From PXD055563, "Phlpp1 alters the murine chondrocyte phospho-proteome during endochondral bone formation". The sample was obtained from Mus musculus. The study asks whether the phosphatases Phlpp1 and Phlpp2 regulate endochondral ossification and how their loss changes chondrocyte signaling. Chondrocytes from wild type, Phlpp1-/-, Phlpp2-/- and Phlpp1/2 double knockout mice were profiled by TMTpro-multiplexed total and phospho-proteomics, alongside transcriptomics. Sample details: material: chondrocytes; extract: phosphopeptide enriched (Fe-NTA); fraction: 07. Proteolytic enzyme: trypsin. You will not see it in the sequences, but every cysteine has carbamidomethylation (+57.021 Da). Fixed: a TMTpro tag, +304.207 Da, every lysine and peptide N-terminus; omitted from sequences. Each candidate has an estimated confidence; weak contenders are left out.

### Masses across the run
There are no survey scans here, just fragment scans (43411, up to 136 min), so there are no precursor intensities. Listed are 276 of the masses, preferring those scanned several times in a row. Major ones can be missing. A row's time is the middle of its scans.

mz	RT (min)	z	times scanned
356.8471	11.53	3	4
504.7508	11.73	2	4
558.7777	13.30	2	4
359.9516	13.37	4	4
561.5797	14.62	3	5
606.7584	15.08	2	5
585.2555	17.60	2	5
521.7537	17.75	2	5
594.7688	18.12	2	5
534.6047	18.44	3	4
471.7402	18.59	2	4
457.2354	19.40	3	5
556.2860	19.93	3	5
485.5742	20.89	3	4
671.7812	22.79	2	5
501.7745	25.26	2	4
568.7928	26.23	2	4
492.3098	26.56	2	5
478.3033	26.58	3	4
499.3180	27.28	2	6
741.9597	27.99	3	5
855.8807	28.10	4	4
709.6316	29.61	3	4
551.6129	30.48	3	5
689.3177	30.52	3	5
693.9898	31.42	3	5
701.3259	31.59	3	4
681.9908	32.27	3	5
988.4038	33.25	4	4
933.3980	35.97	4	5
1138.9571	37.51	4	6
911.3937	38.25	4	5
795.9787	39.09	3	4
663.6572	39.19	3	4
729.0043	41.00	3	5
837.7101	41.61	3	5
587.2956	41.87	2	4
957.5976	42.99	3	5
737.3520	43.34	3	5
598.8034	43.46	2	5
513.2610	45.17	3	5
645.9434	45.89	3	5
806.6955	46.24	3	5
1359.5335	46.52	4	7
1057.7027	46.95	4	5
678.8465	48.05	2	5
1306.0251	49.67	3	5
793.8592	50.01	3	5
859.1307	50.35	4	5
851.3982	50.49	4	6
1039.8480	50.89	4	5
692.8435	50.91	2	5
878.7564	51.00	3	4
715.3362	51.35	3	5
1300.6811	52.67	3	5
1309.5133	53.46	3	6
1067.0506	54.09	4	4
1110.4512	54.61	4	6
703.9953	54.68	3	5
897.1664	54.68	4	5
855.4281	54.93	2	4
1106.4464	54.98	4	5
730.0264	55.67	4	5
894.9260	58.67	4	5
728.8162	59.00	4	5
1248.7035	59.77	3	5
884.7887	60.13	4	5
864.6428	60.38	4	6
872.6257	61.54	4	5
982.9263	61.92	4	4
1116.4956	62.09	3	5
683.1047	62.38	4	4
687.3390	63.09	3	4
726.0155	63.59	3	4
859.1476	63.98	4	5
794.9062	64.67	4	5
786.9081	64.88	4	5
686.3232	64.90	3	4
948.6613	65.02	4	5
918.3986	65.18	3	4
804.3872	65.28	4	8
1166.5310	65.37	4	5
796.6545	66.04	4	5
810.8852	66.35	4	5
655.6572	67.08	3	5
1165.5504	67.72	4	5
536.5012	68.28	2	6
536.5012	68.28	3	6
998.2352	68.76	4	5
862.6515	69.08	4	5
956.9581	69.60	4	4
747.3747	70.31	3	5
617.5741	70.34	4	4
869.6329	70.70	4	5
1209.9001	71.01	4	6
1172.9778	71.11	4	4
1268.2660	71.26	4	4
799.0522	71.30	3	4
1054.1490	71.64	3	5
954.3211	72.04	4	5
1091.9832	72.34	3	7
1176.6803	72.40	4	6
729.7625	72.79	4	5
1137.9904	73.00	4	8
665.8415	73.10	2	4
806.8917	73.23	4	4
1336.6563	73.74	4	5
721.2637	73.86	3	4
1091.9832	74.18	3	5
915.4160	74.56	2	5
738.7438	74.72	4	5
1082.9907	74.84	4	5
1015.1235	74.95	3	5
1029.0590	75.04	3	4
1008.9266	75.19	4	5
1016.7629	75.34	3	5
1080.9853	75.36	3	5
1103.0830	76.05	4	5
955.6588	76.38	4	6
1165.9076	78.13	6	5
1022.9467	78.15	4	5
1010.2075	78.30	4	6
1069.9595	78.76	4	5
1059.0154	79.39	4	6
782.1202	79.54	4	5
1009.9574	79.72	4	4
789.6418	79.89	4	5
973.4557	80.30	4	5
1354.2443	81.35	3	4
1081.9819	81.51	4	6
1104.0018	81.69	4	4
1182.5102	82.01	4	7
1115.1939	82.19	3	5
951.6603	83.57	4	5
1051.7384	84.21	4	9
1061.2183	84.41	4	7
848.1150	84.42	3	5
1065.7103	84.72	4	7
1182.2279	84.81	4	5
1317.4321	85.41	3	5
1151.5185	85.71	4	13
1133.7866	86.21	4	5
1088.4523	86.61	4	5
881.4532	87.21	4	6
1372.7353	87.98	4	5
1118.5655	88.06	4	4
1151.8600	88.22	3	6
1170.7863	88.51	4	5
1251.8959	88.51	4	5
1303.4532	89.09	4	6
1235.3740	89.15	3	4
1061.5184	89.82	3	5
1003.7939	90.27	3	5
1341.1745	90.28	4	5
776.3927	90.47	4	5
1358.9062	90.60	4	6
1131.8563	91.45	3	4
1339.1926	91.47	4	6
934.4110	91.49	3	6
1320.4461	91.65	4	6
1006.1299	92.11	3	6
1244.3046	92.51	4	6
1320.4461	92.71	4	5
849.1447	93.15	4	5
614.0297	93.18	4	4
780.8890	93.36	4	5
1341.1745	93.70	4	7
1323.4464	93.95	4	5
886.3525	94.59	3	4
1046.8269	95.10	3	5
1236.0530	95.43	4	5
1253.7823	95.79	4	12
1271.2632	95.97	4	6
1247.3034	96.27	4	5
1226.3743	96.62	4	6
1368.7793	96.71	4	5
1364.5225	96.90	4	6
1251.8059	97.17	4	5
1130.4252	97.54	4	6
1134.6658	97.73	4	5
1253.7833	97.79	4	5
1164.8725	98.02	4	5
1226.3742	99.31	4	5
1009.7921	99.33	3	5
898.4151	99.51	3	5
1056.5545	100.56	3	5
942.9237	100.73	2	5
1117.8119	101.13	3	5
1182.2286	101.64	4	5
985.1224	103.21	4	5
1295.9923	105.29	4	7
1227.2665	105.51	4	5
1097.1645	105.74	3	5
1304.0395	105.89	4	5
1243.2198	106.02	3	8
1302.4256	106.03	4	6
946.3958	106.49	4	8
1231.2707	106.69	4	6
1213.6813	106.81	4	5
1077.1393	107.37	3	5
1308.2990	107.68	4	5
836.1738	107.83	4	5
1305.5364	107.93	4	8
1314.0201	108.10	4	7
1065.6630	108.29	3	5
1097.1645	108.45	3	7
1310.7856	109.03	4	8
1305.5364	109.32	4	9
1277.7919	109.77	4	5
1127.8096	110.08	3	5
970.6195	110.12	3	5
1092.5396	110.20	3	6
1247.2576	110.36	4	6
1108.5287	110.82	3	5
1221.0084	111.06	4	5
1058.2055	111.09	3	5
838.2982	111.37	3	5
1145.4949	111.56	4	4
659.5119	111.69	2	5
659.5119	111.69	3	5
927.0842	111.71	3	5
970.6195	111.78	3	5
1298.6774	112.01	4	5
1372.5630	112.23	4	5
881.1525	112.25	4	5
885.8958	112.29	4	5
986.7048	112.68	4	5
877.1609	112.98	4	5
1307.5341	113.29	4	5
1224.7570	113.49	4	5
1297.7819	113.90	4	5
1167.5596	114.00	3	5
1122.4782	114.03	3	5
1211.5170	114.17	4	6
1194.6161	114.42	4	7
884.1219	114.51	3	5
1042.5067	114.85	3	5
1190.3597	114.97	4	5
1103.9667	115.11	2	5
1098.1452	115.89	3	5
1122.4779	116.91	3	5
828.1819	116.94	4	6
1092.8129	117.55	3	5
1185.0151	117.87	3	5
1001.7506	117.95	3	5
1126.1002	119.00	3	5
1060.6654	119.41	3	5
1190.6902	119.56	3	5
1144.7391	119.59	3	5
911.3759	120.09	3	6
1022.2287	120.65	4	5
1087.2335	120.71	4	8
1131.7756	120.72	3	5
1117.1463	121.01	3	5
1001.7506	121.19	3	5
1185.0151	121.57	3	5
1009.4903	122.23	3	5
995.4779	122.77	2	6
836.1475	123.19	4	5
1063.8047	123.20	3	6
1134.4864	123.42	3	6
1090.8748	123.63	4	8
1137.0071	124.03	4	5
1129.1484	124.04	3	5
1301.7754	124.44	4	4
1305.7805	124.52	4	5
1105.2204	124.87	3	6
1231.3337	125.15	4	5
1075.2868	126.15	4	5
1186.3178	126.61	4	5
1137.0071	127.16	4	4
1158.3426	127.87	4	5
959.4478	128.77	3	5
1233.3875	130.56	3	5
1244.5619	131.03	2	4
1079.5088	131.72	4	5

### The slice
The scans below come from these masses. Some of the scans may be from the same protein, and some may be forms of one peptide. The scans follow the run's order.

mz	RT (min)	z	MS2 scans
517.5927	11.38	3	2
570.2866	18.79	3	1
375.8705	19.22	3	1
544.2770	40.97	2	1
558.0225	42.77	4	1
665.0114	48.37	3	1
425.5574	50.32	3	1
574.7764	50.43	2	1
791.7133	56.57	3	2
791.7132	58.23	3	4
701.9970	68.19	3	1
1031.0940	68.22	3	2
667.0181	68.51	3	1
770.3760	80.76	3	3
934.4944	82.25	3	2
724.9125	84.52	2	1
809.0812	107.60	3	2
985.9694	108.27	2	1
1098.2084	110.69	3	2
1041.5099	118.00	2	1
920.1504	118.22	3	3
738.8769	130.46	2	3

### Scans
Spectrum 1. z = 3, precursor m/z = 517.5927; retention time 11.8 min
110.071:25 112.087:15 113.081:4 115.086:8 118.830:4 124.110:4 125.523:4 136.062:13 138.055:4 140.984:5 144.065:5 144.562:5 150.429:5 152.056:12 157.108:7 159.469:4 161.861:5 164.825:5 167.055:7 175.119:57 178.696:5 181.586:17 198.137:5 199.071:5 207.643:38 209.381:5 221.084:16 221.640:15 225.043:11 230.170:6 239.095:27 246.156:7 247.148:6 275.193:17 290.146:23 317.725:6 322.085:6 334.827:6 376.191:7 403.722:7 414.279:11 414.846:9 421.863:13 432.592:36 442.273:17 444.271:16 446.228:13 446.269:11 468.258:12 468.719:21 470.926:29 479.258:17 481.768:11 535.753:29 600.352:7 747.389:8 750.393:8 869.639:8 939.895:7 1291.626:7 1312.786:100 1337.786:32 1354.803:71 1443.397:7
Candidate: no reliable match

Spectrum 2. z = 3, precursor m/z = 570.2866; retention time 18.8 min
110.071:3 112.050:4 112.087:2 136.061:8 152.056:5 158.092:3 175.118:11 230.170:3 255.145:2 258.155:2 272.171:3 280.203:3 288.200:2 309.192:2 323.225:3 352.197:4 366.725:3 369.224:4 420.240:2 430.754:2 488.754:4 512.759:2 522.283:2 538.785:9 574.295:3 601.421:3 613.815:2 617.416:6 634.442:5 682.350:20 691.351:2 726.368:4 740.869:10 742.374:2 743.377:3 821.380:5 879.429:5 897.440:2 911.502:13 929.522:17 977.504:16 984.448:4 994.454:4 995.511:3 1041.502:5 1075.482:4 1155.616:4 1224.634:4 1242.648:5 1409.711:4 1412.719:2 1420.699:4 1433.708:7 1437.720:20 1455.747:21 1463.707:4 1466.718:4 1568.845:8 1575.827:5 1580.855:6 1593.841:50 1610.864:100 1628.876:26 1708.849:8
Candidate: RRDQS[Phospho]PESPPR (confident)
Protein: Neuroendocrine secretory protein 55 (Gnas, Q9Z0F1)
Fragment assignments:
m/z 112.087: imm. R-NH3
m/z 158.092: y1-NH3
m/z 175.118: y1
m/z 255.145: y2-NH3
m/z 272.171: y2
m/z 352.197: y3-NH3
m/z 366.725: b3^2
m/z 369.224: y3
m/z 430.754: b4^2
m/z 617.416: b2
m/z 682.350: y6
m/z 879.429: y8-H3PO4
m/z 929.522: b5-H3PO4
m/z 994.454: y9-H3PO4
m/z 1155.616: b7-H3PO4
m/z 1242.648: b8-H3PO4
m/z 1708.849: precursor

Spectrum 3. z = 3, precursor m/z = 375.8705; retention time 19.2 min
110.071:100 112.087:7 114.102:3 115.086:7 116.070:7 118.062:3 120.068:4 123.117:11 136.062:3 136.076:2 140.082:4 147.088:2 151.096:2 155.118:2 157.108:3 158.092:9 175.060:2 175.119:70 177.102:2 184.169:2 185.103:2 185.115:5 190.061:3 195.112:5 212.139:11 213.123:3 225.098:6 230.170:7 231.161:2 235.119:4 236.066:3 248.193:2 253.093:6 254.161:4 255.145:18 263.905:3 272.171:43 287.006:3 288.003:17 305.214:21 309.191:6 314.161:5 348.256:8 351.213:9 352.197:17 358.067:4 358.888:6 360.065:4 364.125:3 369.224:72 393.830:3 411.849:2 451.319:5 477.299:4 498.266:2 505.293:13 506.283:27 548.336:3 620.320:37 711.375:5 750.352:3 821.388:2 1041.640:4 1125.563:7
Candidate: AEDHPPR (confident)
Protein: Scinderin (Scin, Q60604)
Fragment assignments:
m/z 110.071: imm. H
m/z 112.087: imm. R-NH3
m/z 157.108: y1-H2O
m/z 158.092: y1-NH3
m/z 175.119: y1
m/z 185.115: y3^2
m/z 195.112: int(PP)
m/z 225.098: int(DH-CO)
m/z 235.119: int(HP)
m/z 253.093: int(DH)
m/z 254.161: y2-H2O
m/z 255.145: y2-NH3
m/z 272.171: y2
m/z 305.214: intact tag
m/z 348.256: a1
m/z 351.213: y3-H2O
m/z 352.197: y3-NH3
m/z 369.224: y3
m/z 477.299: a2
m/z 505.293: b2
m/z 506.283: y4
m/z 620.320: b3
m/z 750.352: y6

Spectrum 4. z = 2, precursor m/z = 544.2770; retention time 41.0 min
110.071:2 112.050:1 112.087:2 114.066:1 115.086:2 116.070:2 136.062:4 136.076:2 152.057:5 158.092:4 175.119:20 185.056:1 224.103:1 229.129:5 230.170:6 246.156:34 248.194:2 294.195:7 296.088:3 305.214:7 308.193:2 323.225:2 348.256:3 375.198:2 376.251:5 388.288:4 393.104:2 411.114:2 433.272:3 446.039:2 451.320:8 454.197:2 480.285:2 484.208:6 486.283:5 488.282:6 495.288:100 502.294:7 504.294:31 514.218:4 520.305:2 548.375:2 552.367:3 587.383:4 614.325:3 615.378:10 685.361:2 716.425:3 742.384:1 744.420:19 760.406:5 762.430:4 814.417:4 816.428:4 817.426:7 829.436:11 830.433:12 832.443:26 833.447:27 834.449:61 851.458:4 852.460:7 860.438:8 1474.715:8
Candidate: AGS[Phospho]LEAR (confident)
Protein: Rho guanine nucleotide exchange factor 2 (Arhgef2, Q60875) (or a close relative)
Fragment assignments:
m/z 112.087: imm. R-NH3
m/z 158.092: y1-NH3
m/z 175.119: y1
m/z 229.129: y2-NH3
m/z 246.156: y2
m/z 305.214: intact tag
m/z 348.256: a1
m/z 375.198: y3
m/z 376.251: b1
m/z 433.272: b2
m/z 488.282: y4
m/z 495.288: precursor-H3PO4^2
m/z 502.294: b3-H3PO4
m/z 614.325: y6-H3PO4
m/z 615.378: b4-H3PO4
m/z 744.420: b5-H3PO4

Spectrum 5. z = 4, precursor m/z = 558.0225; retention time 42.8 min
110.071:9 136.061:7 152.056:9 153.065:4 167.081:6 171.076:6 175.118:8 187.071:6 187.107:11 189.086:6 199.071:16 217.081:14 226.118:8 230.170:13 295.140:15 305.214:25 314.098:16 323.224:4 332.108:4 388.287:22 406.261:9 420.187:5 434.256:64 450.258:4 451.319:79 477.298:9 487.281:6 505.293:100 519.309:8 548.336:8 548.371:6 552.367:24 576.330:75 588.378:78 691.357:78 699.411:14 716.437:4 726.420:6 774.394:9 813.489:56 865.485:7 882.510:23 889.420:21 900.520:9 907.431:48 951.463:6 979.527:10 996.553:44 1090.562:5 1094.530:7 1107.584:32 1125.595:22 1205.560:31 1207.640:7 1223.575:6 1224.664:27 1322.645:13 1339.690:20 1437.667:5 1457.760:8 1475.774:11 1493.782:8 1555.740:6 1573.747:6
Candidate: EAADTDVENS[Phospho]PQHK (confident)
Protein: PIN2/TERF1-interacting telomerase inhibitor 1 (Pinx1, Q9CZX5)
Fragment assignments:
m/z 110.071: imm. H
m/z 187.071: int(AD)
m/z 189.086: int(DT-CO)
m/z 199.071: int(DT-H2O)
m/z 217.081: int(DT)
m/z 226.118: int(PQ)
m/z 305.214: intact tag
m/z 314.098: int(DTD-H2O)
m/z 332.108: int(DTD)
m/z 406.261: a1
m/z 434.256: b1
m/z 451.319: y1
m/z 477.298: a2
m/z 487.281: b2-H2O
m/z 505.293: b2
m/z 548.336: a3
m/z 576.330: b3
m/z 588.378: y2
m/z 691.357: b4
m/z 699.411: y3-NH3
m/z 716.437: y3
m/z 774.394: b5-H2O
m/z 813.489: y4
m/z 882.510: y5-H3PO4
m/z 889.420: b6-H2O
m/z 907.431: b6
m/z 996.553: y6-H3PO4
m/z 1094.530: y6
m/z 1125.595: y7-H3PO4
m/z 1205.560: y7-H2O
m/z 1223.575: y7
m/z 1224.664: y8-H3PO4
m/z 1322.645: y8
m/z 1339.690: y9-H3PO4
m/z 1437.667: y9

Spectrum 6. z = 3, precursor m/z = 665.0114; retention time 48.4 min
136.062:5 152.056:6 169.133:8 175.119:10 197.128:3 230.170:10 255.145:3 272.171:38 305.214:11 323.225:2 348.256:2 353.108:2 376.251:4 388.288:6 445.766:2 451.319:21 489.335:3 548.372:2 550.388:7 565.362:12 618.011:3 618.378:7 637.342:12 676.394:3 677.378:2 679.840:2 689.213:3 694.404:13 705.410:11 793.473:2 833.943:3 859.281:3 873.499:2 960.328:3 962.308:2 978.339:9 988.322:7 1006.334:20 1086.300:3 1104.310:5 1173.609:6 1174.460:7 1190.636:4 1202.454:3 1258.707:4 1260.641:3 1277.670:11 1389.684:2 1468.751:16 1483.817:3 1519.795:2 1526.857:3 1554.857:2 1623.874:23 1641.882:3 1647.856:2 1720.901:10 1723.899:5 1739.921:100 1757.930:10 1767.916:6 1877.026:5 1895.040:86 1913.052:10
Candidate: ALESPATQRPQAS[Phospho]PR (confident)
Protein: Retrotransposon Gag-like protein 3 (Rtl3, Q6P1Y1)
Fragment assignments:
m/z 175.119: y1
m/z 255.145: y2-NH3
m/z 272.171: y2
m/z 305.214: intact tag
m/z 348.256: a1
m/z 376.251: b1
m/z 489.335: b2
m/z 618.378: b3
m/z 637.342: y6-H3PO4
m/z 705.410: b4
m/z 873.499: b6
m/z 1190.636: y11-H3PO4
m/z 1258.707: b9
m/z 1277.670: y12-H3PO4
m/z 1483.817: b11
m/z 1519.795: y14-H3PO4
m/z 1526.857: a12
m/z 1554.857: b12
m/z 1623.874: b13-H3PO4

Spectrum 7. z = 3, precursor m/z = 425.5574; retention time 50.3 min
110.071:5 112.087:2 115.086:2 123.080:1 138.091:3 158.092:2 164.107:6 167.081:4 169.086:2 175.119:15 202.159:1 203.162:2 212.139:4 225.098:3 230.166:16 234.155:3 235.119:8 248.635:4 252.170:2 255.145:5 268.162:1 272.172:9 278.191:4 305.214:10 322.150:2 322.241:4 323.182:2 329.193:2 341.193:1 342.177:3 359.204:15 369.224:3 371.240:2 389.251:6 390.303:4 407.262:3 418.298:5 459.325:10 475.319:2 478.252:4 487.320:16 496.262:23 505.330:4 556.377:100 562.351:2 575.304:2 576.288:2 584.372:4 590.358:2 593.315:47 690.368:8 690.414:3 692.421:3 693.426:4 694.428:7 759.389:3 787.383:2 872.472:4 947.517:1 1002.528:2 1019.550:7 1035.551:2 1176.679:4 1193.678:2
Candidate: LS[Phospho]PPHSPR (confident)
Protein: Rho guanine nucleotide exchange factor 2 (Arhgef2, Q60875)
Fragment assignments:
m/z 110.071: imm. H
m/z 112.087: imm. R-NH3
m/z 158.092: y1-NH3
m/z 175.119: y1
m/z 225.098: int(HS)
m/z 235.119: int(PH)
m/z 248.635: y4^2
m/z 255.145: y2-NH3
m/z 272.172: y2
m/z 305.214: intact tag
m/z 322.150: int(PHS)
m/z 341.193: y3-H2O
m/z 342.177: y3-NH3
m/z 359.204: y3
m/z 390.303: a1
m/z 418.298: b1
m/z 478.252: y4-H2O
m/z 487.320: b2-H3PO4
m/z 496.262: y4
m/z 575.304: y5-H2O
m/z 576.288: y5-NH3
m/z 584.372: b3-H3PO4
m/z 593.315: y5
m/z 690.368: y6
m/z 759.389: y7-H3PO4

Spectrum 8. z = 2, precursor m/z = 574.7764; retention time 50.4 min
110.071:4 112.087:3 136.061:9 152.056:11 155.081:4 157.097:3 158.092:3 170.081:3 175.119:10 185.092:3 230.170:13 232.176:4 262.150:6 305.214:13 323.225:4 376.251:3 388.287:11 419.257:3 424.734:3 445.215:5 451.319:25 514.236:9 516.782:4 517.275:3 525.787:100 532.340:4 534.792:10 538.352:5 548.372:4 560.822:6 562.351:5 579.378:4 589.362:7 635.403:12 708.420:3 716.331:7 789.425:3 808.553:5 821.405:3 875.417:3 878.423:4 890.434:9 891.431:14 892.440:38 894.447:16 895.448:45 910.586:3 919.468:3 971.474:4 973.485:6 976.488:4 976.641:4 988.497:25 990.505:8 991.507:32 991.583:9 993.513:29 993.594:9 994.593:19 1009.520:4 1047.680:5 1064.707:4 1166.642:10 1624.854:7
Candidate: GGLGMS[Phospho]SR (confident)
Protein: Isoform 5 of Rho guanine nucleotide exchange factor 1 (Arhgef1, Q61210-5) (or a close relative)
Fragment assignments:
m/z 112.087: imm. R-NH3
m/z 158.092: y1-NH3
m/z 175.119: y1
m/z 262.150: y2
m/z 305.214: intact tag
m/z 419.257: b2
m/z 525.787: precursor-H3PO4^2
m/z 532.340: b3
m/z 589.362: b4
m/z 789.425: b6-H3PO4

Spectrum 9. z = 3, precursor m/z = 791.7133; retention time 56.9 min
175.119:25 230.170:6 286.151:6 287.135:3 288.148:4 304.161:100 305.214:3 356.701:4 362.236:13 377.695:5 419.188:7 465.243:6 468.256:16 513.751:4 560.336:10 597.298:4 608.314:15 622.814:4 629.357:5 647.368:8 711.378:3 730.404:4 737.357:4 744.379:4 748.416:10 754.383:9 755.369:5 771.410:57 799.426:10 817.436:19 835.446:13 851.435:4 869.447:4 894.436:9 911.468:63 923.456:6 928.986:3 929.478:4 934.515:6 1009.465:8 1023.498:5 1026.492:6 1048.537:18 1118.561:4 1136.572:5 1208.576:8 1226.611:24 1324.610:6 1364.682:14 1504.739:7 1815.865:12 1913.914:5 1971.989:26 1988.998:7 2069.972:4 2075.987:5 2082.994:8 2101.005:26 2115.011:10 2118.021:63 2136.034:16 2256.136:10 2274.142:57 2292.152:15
Candidate: GPTSTSVDSIDGT[Phospho]PVRDER (confident)
Protein: Regulation of nuclear pre-mRNA domain-containing protein 2 (Rprd2, Q6NXI6)
Fragment assignments:
m/z 175.119: y1
m/z 286.151: y2-H2O
m/z 287.135: y2-NH3
m/z 288.148: y4^2
m/z 304.161: y2
m/z 305.214: intact tag
m/z 362.236: b1
m/z 377.695: y6-NH3^2
m/z 419.188: y3
m/z 468.256: int(PVRD)
m/z 513.751: y9-H3PO4^2
m/z 560.336: b3
m/z 597.298: int(PVRDE)
m/z 629.357: b4-H2O
m/z 647.368: b4
m/z 730.404: b5-H2O
m/z 748.416: b5
m/z 754.383: y6-NH3
m/z 771.410: y6
m/z 817.436: b6-H2O
m/z 835.446: b6
m/z 911.468: y8-H3PO4
m/z 928.986: b16-H3PO4^2
m/z 934.515: b7
m/z 1026.492: y9-H3PO4
m/z 1118.561: b9-H2O
m/z 1136.572: b9
m/z 1226.611: y11-H3PO4
m/z 1364.682: b11
m/z 1504.739: b13-H3PO4
m/z 1913.914: y18-H3PO4
m/z 1971.989: b17-H3PO4
m/z 2069.972: b17

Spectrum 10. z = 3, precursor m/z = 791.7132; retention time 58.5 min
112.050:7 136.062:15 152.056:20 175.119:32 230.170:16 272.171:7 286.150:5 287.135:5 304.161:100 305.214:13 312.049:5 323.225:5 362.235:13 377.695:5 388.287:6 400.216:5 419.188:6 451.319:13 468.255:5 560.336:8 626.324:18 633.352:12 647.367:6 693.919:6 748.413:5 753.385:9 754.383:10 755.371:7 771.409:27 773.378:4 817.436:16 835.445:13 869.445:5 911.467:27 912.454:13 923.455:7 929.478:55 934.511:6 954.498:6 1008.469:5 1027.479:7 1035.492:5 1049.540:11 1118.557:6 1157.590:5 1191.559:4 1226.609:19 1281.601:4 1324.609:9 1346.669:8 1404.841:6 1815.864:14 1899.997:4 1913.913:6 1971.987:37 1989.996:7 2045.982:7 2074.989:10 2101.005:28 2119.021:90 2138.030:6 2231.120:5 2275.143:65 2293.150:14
Same precursor as scan 9, but 2 min later. A modification may sit on another residue here, which would move the fragments between the two sites. Recurring here: scan 9's b4, b5, b6, b7, y1, y2, y3 and y6.
Candidate: GPTSTSVDS[Phospho]IDGTPVRDER (confident)
Protein: Regulation of nuclear pre-mRNA domain-containing protein 2 (Rprd2, Q6NXI6)
Fragment assignments:
m/z 175.119: y1
m/z 286.150: y2-H2O
m/z 287.135: y2-NH3
m/z 304.161: y2
m/z 305.214: intact tag
m/z 362.235: b1
m/z 377.695: y6-NH3^2
m/z 419.188: y3
m/z 468.255: int(PVRD)
m/z 560.336: b3
m/z 647.367: b4
m/z 748.413: b5
m/z 754.383: y6-NH3
m/z 771.409: y6
m/z 817.436: b6-H2O
m/z 835.445: b6
m/z 911.467: y8-H2O
m/z 912.454: y8-NH3
m/z 929.478: y8
m/z 934.511: b7
m/z 1027.479: y9-NH3
m/z 1035.492: b17^2
m/z 1049.540: b8
m/z 1118.557: b9-H3PO4
m/z 1157.590: y10
m/z 1226.609: y11-H3PO4
m/z 1346.669: b11-H3PO4
m/z 1913.913: y18-H3PO4
m/z 1971.987: b17-H3PO4

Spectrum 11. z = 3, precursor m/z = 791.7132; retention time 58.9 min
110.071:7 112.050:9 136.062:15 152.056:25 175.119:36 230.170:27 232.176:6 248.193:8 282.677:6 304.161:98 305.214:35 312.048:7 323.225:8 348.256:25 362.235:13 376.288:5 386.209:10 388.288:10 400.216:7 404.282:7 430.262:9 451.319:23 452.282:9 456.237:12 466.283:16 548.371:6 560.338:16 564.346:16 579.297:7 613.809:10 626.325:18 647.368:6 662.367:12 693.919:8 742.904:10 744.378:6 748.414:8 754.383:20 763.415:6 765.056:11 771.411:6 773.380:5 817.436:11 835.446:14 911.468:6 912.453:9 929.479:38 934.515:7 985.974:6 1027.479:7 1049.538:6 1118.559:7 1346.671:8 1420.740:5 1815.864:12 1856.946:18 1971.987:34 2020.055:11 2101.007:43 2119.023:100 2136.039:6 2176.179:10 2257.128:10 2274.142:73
The same precursor as scan 10 and at about the same time. The peaks in common include that scan's b5, b6, b7, b8, y1, y2, y6 and y8.
Candidate: GPTSTSVDS[Phospho]IDGTPVRDER (confident)
Protein: Regulation of nuclear pre-mRNA domain-containing protein 2 (Rprd2, Q6NXI6)
Fragment assignments:
m/z 175.119: y1
m/z 304.161: y2
m/z 305.214: intact tag
m/z 362.235: b1
m/z 386.209: y6^2
m/z 456.237: y8-H2O^2
m/z 560.338: b3
m/z 579.297: y10^2
m/z 613.809: y11-H3PO4^2
m/z 647.368: b4
m/z 748.414: b5
m/z 754.383: y6-NH3
m/z 771.411: y6
m/z 817.436: b6-H2O
m/z 835.446: b6
m/z 911.468: y8-H2O
m/z 912.453: y8-NH3
m/z 929.479: y8
m/z 934.515: b7
m/z 1027.479: y9-NH3
m/z 1049.538: b8
m/z 1118.559: b9-H3PO4
m/z 1346.671: b11-H3PO4
m/z 1971.987: b17-H3PO4

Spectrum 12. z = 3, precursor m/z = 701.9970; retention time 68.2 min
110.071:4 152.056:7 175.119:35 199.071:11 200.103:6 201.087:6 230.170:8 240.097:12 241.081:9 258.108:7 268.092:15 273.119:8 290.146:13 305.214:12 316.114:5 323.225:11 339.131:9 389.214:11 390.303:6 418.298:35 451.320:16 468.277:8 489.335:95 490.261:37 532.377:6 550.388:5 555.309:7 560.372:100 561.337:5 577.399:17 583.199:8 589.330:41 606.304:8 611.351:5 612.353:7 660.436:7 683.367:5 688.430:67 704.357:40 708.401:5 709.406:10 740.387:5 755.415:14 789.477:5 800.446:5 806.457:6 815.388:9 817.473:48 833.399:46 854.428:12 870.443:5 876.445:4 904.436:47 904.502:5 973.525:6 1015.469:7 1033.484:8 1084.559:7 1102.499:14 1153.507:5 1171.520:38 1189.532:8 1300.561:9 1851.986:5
Candidate: LAAQESS[Phospho]EAEDVTVDR (confident)
Protein: WASH complex subunit 2 (Washc2, Q6PGL7)
Fragment assignments:
m/z 175.119: y1
m/z 200.103: int(AQ)
m/z 201.087: int(EA)
m/z 240.097: int(QE-H2O)
m/z 258.108: int(QE)
m/z 273.119: y2-NH3
m/z 290.146: y2
m/z 305.214: intact tag
m/z 316.114: int(AED)
m/z 389.214: y3
m/z 390.303: a1
m/z 418.298: b1
m/z 489.335: b2
m/z 490.261: y4
m/z 532.377: a3
m/z 560.372: b3
m/z 589.330: y5
m/z 660.436: a4
m/z 688.430: b4
m/z 704.357: y6
m/z 789.477: a5
m/z 800.446: b5-NH3
m/z 815.388: y7-H2O
m/z 817.473: b5
m/z 833.399: y7
m/z 904.436: y8
m/z 904.502: b6
m/z 973.525: b7-H3PO4
m/z 1015.469: y9-H2O
m/z 1033.484: y9
m/z 1102.499: y10-H3PO4
m/z 1189.532: y11-H3PO4

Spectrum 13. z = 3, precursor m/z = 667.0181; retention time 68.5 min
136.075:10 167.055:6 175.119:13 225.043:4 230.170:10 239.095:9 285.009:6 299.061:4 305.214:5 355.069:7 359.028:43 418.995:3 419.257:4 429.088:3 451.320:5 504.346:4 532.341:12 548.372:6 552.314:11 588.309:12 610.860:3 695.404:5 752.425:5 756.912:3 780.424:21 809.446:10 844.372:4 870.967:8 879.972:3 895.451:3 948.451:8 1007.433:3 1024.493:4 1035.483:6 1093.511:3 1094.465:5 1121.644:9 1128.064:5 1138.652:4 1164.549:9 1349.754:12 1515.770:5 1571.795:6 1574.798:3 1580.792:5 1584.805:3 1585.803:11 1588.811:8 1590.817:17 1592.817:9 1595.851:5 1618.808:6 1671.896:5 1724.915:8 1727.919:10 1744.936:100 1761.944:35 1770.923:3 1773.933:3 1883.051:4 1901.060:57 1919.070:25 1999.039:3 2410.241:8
Candidate: KAS[Phospho]EDVEYTLR (confident)
Protein: Proton myo-inositol cotransporter (Slc2a13, Q3UHK1)
Fragment assignments:
m/z 136.075: imm. Y
m/z 175.119: y1
m/z 305.214: intact tag
m/z 552.314: y4
m/z 610.860: b6-H3PO4^2
m/z 756.912: b8-H3PO4^2
m/z 780.424: y6
m/z 895.451: y7
m/z 1024.493: y8
m/z 1093.511: y9-H3PO4
m/z 1121.644: b5-H3PO4
m/z 1164.549: y10-H3PO4
m/z 1349.754: b7-H3PO4
m/z 1999.039: precursor

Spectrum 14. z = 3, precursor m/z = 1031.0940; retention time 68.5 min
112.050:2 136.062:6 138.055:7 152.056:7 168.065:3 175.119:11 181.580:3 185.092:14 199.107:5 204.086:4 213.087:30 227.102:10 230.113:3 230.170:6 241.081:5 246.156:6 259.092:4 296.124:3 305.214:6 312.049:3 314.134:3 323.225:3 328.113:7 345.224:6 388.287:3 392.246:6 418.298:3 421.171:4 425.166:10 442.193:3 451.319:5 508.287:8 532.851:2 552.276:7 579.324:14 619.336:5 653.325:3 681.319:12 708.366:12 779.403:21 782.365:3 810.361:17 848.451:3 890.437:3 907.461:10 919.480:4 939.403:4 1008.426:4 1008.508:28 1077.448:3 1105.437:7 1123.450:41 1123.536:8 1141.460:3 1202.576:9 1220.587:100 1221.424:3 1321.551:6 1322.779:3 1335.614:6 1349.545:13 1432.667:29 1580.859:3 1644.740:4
Candidate: SCEEES[Phospho]DPEPDPDPDTQAEAYVAR (confident)
Protein: F-box/WD repeat-containing protein 9 (Fbxw9, F8VPX2)
Fragment assignments:
m/z 175.119: y1
m/z 185.092: int(DP-CO)
m/z 199.107: int(PE-CO)
m/z 213.087: int(DP)
m/z 227.102: int(PE)
m/z 230.113: int(TQ)
m/z 241.081: int(EE-H2O)
m/z 246.156: y2
m/z 259.092: int(EE)
m/z 296.124: int(PDT-H2O)
m/z 305.214: intact tag
m/z 314.134: int(PDT)
m/z 328.113: int(DPD)
m/z 345.224: y3
m/z 392.246: b1
m/z 425.166: int(PDPD)
m/z 442.193: int(PDTQ)
m/z 508.287: y4
m/z 552.276: b2
m/z 579.324: y5
m/z 653.325: a3
m/z 681.319: b3
m/z 708.366: y6
m/z 779.403: y7
m/z 782.365: a4
m/z 810.361: b4
m/z 890.437: y8-NH3
m/z 907.461: y8
m/z 939.403: b5
m/z 1008.426: b6-H3PO4
m/z 1008.508: y9
m/z 1123.450: b7-H3PO4
m/z 1123.536: y10
m/z 1141.460: y20^2
m/z 1202.576: y11-H2O
m/z 1220.587: y11
m/z 1221.424: b7
m/z 1335.614: y12
m/z 1349.545: b9-H3PO4
m/z 1432.667: y13
m/z 1644.740: y15

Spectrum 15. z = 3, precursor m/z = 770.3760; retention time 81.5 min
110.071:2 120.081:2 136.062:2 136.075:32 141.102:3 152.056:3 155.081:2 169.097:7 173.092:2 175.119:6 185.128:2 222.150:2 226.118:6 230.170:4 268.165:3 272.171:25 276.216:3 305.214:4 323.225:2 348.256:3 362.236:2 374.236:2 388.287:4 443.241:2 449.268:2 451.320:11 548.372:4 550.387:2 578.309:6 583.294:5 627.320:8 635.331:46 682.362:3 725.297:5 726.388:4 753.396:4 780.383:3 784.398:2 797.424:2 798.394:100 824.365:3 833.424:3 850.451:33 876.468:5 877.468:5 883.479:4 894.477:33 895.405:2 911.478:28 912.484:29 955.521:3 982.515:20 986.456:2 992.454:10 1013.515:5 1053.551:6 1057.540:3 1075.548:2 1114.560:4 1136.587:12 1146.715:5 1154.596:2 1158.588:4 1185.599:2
Candidate: GSEGYLAATYPAVGQTS[Phospho]PR (fairly confident) / GSEGYLAATYPAVGQT[Phospho]SPR (doubtful)
The doubt is over which residue is modified.
Protein: Neurofibromin (Nf1, Q04690)
Fragment assignments (best match):
m/z 136.075: imm. Y
m/z 141.102: int(PA-CO)
m/z 155.081: int(AT-H2O)
m/z 169.097: int(PA)
m/z 173.092: int(AT)
m/z 175.119: y1
m/z 185.128: int(LA)
m/z 268.165: int(PAV)
m/z 272.171: y2
m/z 305.214: intact tag
m/z 362.236: b1
m/z 449.268: b2
m/z 578.309: b3
m/z 627.320: y6-H3PO4
m/z 635.331: b4
m/z 725.297: y6
m/z 726.388: y7-H3PO4
m/z 780.383: b5-H2O
m/z 797.424: y8-H3PO4
m/z 798.394: b5
m/z 824.365: y7
m/z 883.479: a6
m/z 894.477: y9-H3PO4
m/z 895.405: y8
m/z 911.478: b6
m/z 912.484: b6 iso1
m/z 982.515: b7
m/z 992.454: y9
m/z 1053.551: b8
m/z 1057.540: y10-H3PO4
m/z 1136.587: b9-H2O
m/z 1154.596: b9
m/z 1158.588: y11-H3PO4

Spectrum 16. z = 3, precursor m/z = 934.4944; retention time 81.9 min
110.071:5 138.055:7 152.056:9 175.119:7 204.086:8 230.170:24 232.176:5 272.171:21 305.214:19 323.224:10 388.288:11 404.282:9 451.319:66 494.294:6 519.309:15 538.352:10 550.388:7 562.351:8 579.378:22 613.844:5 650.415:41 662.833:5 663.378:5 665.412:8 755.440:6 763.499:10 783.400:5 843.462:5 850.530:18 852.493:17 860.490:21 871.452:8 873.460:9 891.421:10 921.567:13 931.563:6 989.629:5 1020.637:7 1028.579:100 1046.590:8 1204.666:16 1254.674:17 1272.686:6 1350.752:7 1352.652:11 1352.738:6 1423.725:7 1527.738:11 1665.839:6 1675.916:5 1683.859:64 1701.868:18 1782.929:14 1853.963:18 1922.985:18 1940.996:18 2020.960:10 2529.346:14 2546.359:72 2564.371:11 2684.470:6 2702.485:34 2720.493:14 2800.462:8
Candidate: VDNARVS[Phospho]PEVGSADVASIAQK (fairly confident) / VDNARVSPEVGS[Phospho]ADVASIAQK (doubtful)
The doubt is over which residue is modified.
Protein: WASH complex subunit 2 (Washc2, Q6PGL7)
Fragment assignments (best match):
m/z 305.214: intact tag
m/z 404.282: b1
m/z 451.319: y1
m/z 519.309: b2
m/z 562.351: y2-NH3
m/z 579.378: y2
m/z 650.415: y3
m/z 763.499: y4
m/z 843.462: b5-NH3
m/z 850.530: y5
m/z 860.490: b5
m/z 891.421: b14^2
m/z 921.567: y6
m/z 1020.637: y7
m/z 1028.579: b7-H3PO4
m/z 1254.674: b9-H3PO4
m/z 1350.752: y11
m/z 1352.652: b9
m/z 1675.916: y14
m/z 1683.859: b14-H3PO4
m/z 1782.929: b15-H3PO4
m/z 1853.963: b16-H3PO4
m/z 1940.996: b17-H3PO4
m/z 2020.960: b17-H2O

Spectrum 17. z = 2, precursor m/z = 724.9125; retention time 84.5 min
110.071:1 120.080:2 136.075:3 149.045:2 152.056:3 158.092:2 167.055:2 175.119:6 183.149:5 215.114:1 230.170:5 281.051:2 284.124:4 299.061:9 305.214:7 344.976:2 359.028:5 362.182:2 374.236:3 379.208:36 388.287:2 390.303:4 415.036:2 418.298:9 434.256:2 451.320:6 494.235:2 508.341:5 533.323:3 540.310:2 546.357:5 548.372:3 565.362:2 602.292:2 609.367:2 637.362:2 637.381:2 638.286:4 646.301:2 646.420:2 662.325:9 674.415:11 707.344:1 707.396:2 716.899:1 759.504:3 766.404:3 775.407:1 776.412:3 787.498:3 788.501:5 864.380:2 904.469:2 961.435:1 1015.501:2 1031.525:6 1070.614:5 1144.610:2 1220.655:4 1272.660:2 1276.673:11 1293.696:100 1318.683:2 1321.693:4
Candidate: LQQLPADFGR (confident)
Protein: Leucine-rich repeat-containing protein 59 (Lrrc59, Q922Q8)
Fragment assignments:
m/z 120.080: imm. F
m/z 158.092: y1-NH3
m/z 175.119: y1
m/z 215.114: y2-NH3
m/z 284.124: int(PAD)
m/z 305.214: intact tag
m/z 362.182: y3-NH3
m/z 379.208: y3
m/z 390.303: a1
m/z 418.298: b1
m/z 494.235: y4
m/z 546.357: b2
m/z 646.420: a3
m/z 662.325: y6
m/z 674.415: b3
m/z 759.504: a4
m/z 775.407: y7
m/z 787.498: b4
m/z 1031.525: y9
m/z 1070.614: b7

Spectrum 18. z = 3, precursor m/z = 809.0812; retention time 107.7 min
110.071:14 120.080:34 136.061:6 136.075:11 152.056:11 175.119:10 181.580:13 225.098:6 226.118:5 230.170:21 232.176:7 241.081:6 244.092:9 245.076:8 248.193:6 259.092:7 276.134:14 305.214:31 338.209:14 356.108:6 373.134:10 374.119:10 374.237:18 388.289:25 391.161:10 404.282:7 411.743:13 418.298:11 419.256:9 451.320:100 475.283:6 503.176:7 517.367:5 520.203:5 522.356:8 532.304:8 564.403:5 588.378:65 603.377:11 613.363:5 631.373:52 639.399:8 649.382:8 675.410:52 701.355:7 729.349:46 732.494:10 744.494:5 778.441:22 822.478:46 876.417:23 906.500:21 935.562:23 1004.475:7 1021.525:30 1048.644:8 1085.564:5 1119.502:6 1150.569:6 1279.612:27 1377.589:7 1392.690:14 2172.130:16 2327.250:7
Candidate: S[Phospho]TGVFQDEELLFSHK (fairly confident)
Protein: WASH complex subunit 2 (Washc2, Q6PGL7)
Fragment assignments:
m/z 110.071: imm. H
m/z 120.080: imm. F
m/z 225.098: int(SH)
m/z 241.081: int(EE-H2O)
m/z 244.092: int(QD)
m/z 245.076: int(DE)
m/z 259.092: int(EE)
m/z 276.134: int(FQ)
m/z 305.214: intact tag
m/z 338.209: y3^2
m/z 356.108: int(DEE-H2O)
m/z 373.134: int(QDE)
m/z 374.119: int(DEE)
m/z 391.161: int(FQD)
m/z 411.743: y4^2
m/z 451.320: y1
m/z 475.283: b2-H3PO4
m/z 520.203: int(FQDE)
m/z 532.304: b3-H3PO4
m/z 588.378: y2
m/z 631.373: b4-H3PO4
m/z 675.410: y3
m/z 701.355: a4
m/z 729.349: b4
m/z 778.441: b5-H3PO4
m/z 822.478: y4
m/z 876.417: b5
m/z 906.500: b6-H3PO4
m/z 935.562: y5
m/z 1004.475: b6
m/z 1021.525: b7-H3PO4
m/z 1048.644: y6
m/z 1119.502: b7
m/z 1150.569: b8-H3PO4
m/z 1279.612: b9-H3PO4
m/z 1377.589: b9
m/z 1392.690: b10-H3PO4

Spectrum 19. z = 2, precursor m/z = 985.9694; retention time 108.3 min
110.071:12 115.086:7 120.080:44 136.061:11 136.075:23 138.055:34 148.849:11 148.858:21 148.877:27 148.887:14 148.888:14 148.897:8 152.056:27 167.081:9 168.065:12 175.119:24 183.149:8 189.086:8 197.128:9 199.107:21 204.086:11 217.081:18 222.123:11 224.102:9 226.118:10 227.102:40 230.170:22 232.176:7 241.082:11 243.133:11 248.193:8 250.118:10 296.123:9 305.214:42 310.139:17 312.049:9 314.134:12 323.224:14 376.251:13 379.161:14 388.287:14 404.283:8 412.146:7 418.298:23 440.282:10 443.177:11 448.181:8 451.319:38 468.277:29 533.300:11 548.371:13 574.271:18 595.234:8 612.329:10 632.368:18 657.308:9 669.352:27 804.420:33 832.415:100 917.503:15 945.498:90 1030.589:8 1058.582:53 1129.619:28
Candidate: YGSGYLLAST[Phospho]PESEL (fairly confident) / YGSGYLLAS[Phospho]TPESEL (doubtful)
The doubt is over which residue is modified.
Protein: Sodium-dependent neutral amino acid transporter SLC6A17 (Slc6a17, Q8BJI1)
Fragment assignments (best match):
m/z 136.075: imm. Y
m/z 243.133: y2-H2O
m/z 296.123: int(PES-H2O)
m/z 305.214: intact tag
m/z 314.134: int(PES)
m/z 440.282: a1
m/z 443.177: int(PESE)
m/z 468.277: b1
m/z 574.271: y5
m/z 612.329: b3
m/z 657.308: y6-H3PO4
m/z 669.352: b4
m/z 804.420: a5
m/z 832.415: b5
m/z 917.503: a6
m/z 945.498: b6
m/z 1030.589: a7
m/z 1058.582: b7
m/z 1129.619: b8

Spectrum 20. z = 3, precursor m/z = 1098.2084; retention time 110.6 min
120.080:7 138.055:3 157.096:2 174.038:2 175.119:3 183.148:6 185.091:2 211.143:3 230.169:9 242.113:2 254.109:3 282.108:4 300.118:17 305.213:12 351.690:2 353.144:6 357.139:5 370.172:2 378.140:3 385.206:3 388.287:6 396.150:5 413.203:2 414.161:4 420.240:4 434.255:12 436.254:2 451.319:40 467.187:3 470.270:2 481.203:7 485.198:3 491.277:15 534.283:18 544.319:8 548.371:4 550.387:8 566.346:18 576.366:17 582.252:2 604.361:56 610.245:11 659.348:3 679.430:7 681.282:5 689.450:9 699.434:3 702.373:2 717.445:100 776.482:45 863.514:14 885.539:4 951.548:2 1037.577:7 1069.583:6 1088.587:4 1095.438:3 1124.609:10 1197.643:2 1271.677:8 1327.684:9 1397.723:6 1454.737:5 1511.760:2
Candidate: EGLLPAS[Phospho]DQEAGGPSDIFSSSSPLDK (confident)
Protein: WASH complex subunit 2 (Washc2, Q6PGL7)
Fragment assignments:
m/z 120.080: imm. F
m/z 157.096: int(PS-CO)
m/z 183.148: int(LP-CO)
m/z 185.091: int(PS)
m/z 211.143: int(LP)
m/z 242.113: int(GPS)
m/z 282.108: int(PSD-H2O)
m/z 300.118: int(PSD)
m/z 305.213: intact tag
m/z 357.139: int(GPSD)
m/z 385.206: int(SSPL)
m/z 413.203: int(PSDI)
m/z 434.255: b1
m/z 451.319: y1
m/z 491.277: b2
m/z 566.346: y2
m/z 576.366: a3
m/z 604.361: b3
m/z 679.430: y3
m/z 689.450: a4
m/z 699.434: b4-H2O
m/z 717.445: b4
m/z 776.482: y4
m/z 863.514: y5
m/z 885.539: b6
m/z 1037.577: y7
m/z 1069.583: b8-H3PO4
m/z 1124.609: y8
m/z 1197.643: b9-H3PO4
m/z 1271.677: y9
m/z 1397.723: b11-H3PO4
m/z 1454.737: b12-H3PO4
m/z 1511.760: b13-H3PO4

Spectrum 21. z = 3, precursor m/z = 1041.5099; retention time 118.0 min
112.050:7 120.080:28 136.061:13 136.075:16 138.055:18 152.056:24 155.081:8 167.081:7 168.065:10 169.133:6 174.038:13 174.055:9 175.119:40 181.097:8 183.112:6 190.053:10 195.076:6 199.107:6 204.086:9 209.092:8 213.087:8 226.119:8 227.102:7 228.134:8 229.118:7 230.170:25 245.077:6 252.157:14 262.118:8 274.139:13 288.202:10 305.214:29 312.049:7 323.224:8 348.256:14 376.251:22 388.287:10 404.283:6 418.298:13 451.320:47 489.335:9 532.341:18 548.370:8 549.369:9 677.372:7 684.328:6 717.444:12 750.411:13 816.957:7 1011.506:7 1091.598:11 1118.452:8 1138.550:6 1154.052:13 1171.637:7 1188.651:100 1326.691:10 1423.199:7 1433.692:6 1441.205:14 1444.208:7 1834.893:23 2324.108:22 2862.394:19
Candidate: ALLDSSENCDRLSS[Phospho]PPGLFGAFNIR isolated at M+2 (doubtful) / ALLDS[Phospho]SENCDRLSSPPGLFGAFNIR isolated at M+2 (doubtful) / ALLDSS[Phospho]ENCDRLSSPPGLFGAFNIR isolated at M+2 (doubtful)
The doubt is over which residue is modified.
Protein: Regulation of nuclear pre-mRNA domain-containing protein 2 (Rprd2, Q6NXI6)
Fragment assignments (best match):
m/z 120.080: imm. F
m/z 175.119: y1
m/z 288.202: y2
m/z 305.214: intact tag
m/z 348.256: a1
m/z 376.251: b1
m/z 489.335: b2
m/z 677.372: y6
m/z 717.444: b4
m/z 1091.598: y10
m/z 1188.651: y11
m/z 1834.893: b14-H3PO4

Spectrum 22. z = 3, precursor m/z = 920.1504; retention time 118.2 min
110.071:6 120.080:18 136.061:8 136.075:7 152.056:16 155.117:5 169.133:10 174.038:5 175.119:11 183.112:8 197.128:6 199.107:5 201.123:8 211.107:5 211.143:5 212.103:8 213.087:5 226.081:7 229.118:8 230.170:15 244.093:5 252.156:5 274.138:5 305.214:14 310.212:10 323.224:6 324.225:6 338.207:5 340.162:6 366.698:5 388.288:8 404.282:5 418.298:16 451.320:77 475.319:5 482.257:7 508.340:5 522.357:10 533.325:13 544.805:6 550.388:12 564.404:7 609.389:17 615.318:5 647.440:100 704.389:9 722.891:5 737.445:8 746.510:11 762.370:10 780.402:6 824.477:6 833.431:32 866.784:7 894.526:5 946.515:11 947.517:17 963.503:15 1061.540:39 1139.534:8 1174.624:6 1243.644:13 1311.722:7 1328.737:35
Candidate: LDGNELDLS[Phospho]LSDLNEVPVK (tentative) / LDGNELDLSLS[Phospho]DLNEVPVK (doubtful)
The doubt is over which residue is modified.
Protein: Leucine-rich repeat-containing protein 59 (Lrrc59, Q922Q8)
Fragment assignments (best match):
m/z 169.133: int(VP-CO)
m/z 183.112: int(LS-H2O)
m/z 197.128: int(VP)
m/z 201.123: int(LS)
m/z 226.081: int(NE-H2O)
m/z 229.118: int(LD)
m/z 244.093: int(NE)
m/z 305.214: intact tag
m/z 324.225: y3^2
m/z 418.298: b1
m/z 451.320: y1
m/z 533.325: b2
m/z 550.388: y2
m/z 647.440: y3
m/z 704.389: b4
m/z 746.510: y4
m/z 833.431: b5
m/z 946.515: b6
m/z 963.503: y14^2
m/z 1061.540: b7
m/z 1174.624: b8
m/z 1243.644: b9-H3PO4

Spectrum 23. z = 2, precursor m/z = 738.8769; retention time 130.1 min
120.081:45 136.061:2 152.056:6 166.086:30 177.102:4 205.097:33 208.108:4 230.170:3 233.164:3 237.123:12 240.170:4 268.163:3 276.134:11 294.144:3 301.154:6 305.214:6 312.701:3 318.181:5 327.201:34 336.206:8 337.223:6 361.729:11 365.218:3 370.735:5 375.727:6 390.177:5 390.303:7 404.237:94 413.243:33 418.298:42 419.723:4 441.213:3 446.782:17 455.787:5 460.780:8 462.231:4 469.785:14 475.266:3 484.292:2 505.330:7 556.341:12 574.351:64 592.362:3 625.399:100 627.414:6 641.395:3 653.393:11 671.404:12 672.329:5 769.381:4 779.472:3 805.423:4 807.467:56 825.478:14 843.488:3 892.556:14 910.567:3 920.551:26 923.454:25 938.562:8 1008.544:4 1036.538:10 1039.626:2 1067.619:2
Candidate: LSS[Phospho]PPGLFGAF (confident)
Protein: Regulation of nuclear pre-mRNA domain-containing protein 2 (Rprd2, Q6NXI6)
Fragment assignments:
m/z 120.081: imm. F
m/z 166.086: y1
m/z 237.123: y2
m/z 268.163: int(PGL)
m/z 276.134: y3-H2O
m/z 294.144: y3
m/z 305.214: intact tag
m/z 318.181: int(GLF)
m/z 365.218: int(PPGL)
m/z 390.303: a1
m/z 418.298: b1
m/z 441.213: y4
m/z 505.330: b2
m/z 574.351: b3-H3PO4
m/z 671.404: b4-H3PO4
m/z 672.329: b3
m/z 769.381: b4
m/z 805.423: y8
m/z 825.478: b6-H3PO4
m/z 923.454: b6
m/z 938.562: b7-H3PO4
m/z 1008.544: a7
m/z 1036.538: b7

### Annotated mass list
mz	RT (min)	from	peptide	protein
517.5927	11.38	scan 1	no label	-
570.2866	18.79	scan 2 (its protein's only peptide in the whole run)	RRDQS[Phospho]PESPPR	Gnas (rests on one peptide)
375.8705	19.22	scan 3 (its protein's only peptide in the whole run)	AEDHPPR	Scin (rests on one peptide)
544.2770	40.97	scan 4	AGS[Phospho]LEAR	Arhgef2 (or a close relative)
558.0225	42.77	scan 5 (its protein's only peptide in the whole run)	EAADTDVENS[Phospho]PQHK	Pinx1 (rests on one peptide)
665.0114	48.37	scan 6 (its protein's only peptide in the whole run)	ALESPATQRPQAS[Phospho]PR	Rtl3 (rests on one peptide)
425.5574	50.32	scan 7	LS[Phospho]PPHSPR	Arhgef2
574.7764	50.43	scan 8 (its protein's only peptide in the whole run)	GGLGMS[Phospho]SR	Arhgef1 (or a close relative) (rests on one peptide)
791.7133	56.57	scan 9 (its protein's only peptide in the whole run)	GPTSTSVDSIDGT[Phospho]PVRDER	Rprd2 (rests on one peptide)
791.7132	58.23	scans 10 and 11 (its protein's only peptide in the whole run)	GPTSTSVDS[Phospho]IDGTPVRDER	Rprd2 (rests on one peptide)
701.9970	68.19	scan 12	LAAQESS[Phospho]EAEDVTVDR	Washc2
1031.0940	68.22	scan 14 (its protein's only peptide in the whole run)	SCEEES[Phospho]DPEPDPDPDTQAEAYVAR	Fbxw9 (rests on one peptide)
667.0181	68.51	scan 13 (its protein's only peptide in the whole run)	KAS[Phospho]EDVEYTLR	Slc2a13 (rests on one peptide)
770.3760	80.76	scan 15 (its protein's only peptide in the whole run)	GSEGYLAATYPAVGQTS[Phospho]PR (site uncertain)	Nf1 (rests on one peptide)
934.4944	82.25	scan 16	VDNARVS[Phospho]PEVGSADVASIAQK (site uncertain)	Washc2
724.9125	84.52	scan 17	LQQLPADFGR	Lrrc59
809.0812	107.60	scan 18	S[Phospho]TGVFQDEELLFSHK	Washc2
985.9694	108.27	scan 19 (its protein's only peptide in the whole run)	YGSGYLLAST[Phospho]PESEL (site uncertain)	Slc6a17 (rests on one peptide)
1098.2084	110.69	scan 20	EGLLPAS[Phospho]DQEAGGPSDIFSSSSPLDK	Washc2
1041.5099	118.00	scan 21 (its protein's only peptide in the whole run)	ALLDSSENCDRLSS[Phospho]PPGLFGAFNIR isolated at M+2 (site uncertain)	Rprd2 (rests on one peptide)
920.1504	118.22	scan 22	LDGNELDLS[Phospho]LSDLNEVPVK (site uncertain)	Lrrc59
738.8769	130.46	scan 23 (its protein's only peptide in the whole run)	LSS[Phospho]PPGLFGAF	Rprd2 (rests on one peptide)

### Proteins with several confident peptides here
- Scans 4 and 7: 2 peptides of Rho guanine nucleotide exchange factor 2 (Arhgef2, Q60875). These scans cover residues 831-837 and 954-961 of its 985 residues. 1 of the peptides could also come from a close relative.
- Scans 9, 10, 11, 21 and 23: 3 peptides of Regulation of nuclear pre-mRNA domain-containing protein 2 (Rprd2, Q6NXI6). These scans cover residues 730-748 and 914-938 of its 1469 residues.
- Scans 12, 16, 18 and 20: 4 peptides of WASH complex subunit 2 (Washc2, Q6PGL7). These scans cover residues 741-787, 832-846 and 1043-1058 of its 1334 residues.
- Scans 17 and 22: 2 peptides of Leucine-rich repeat-containing protein 59 (Lrrc59, Q922Q8). These scans cover residues 15-33 and 74-83 of its 307 residues.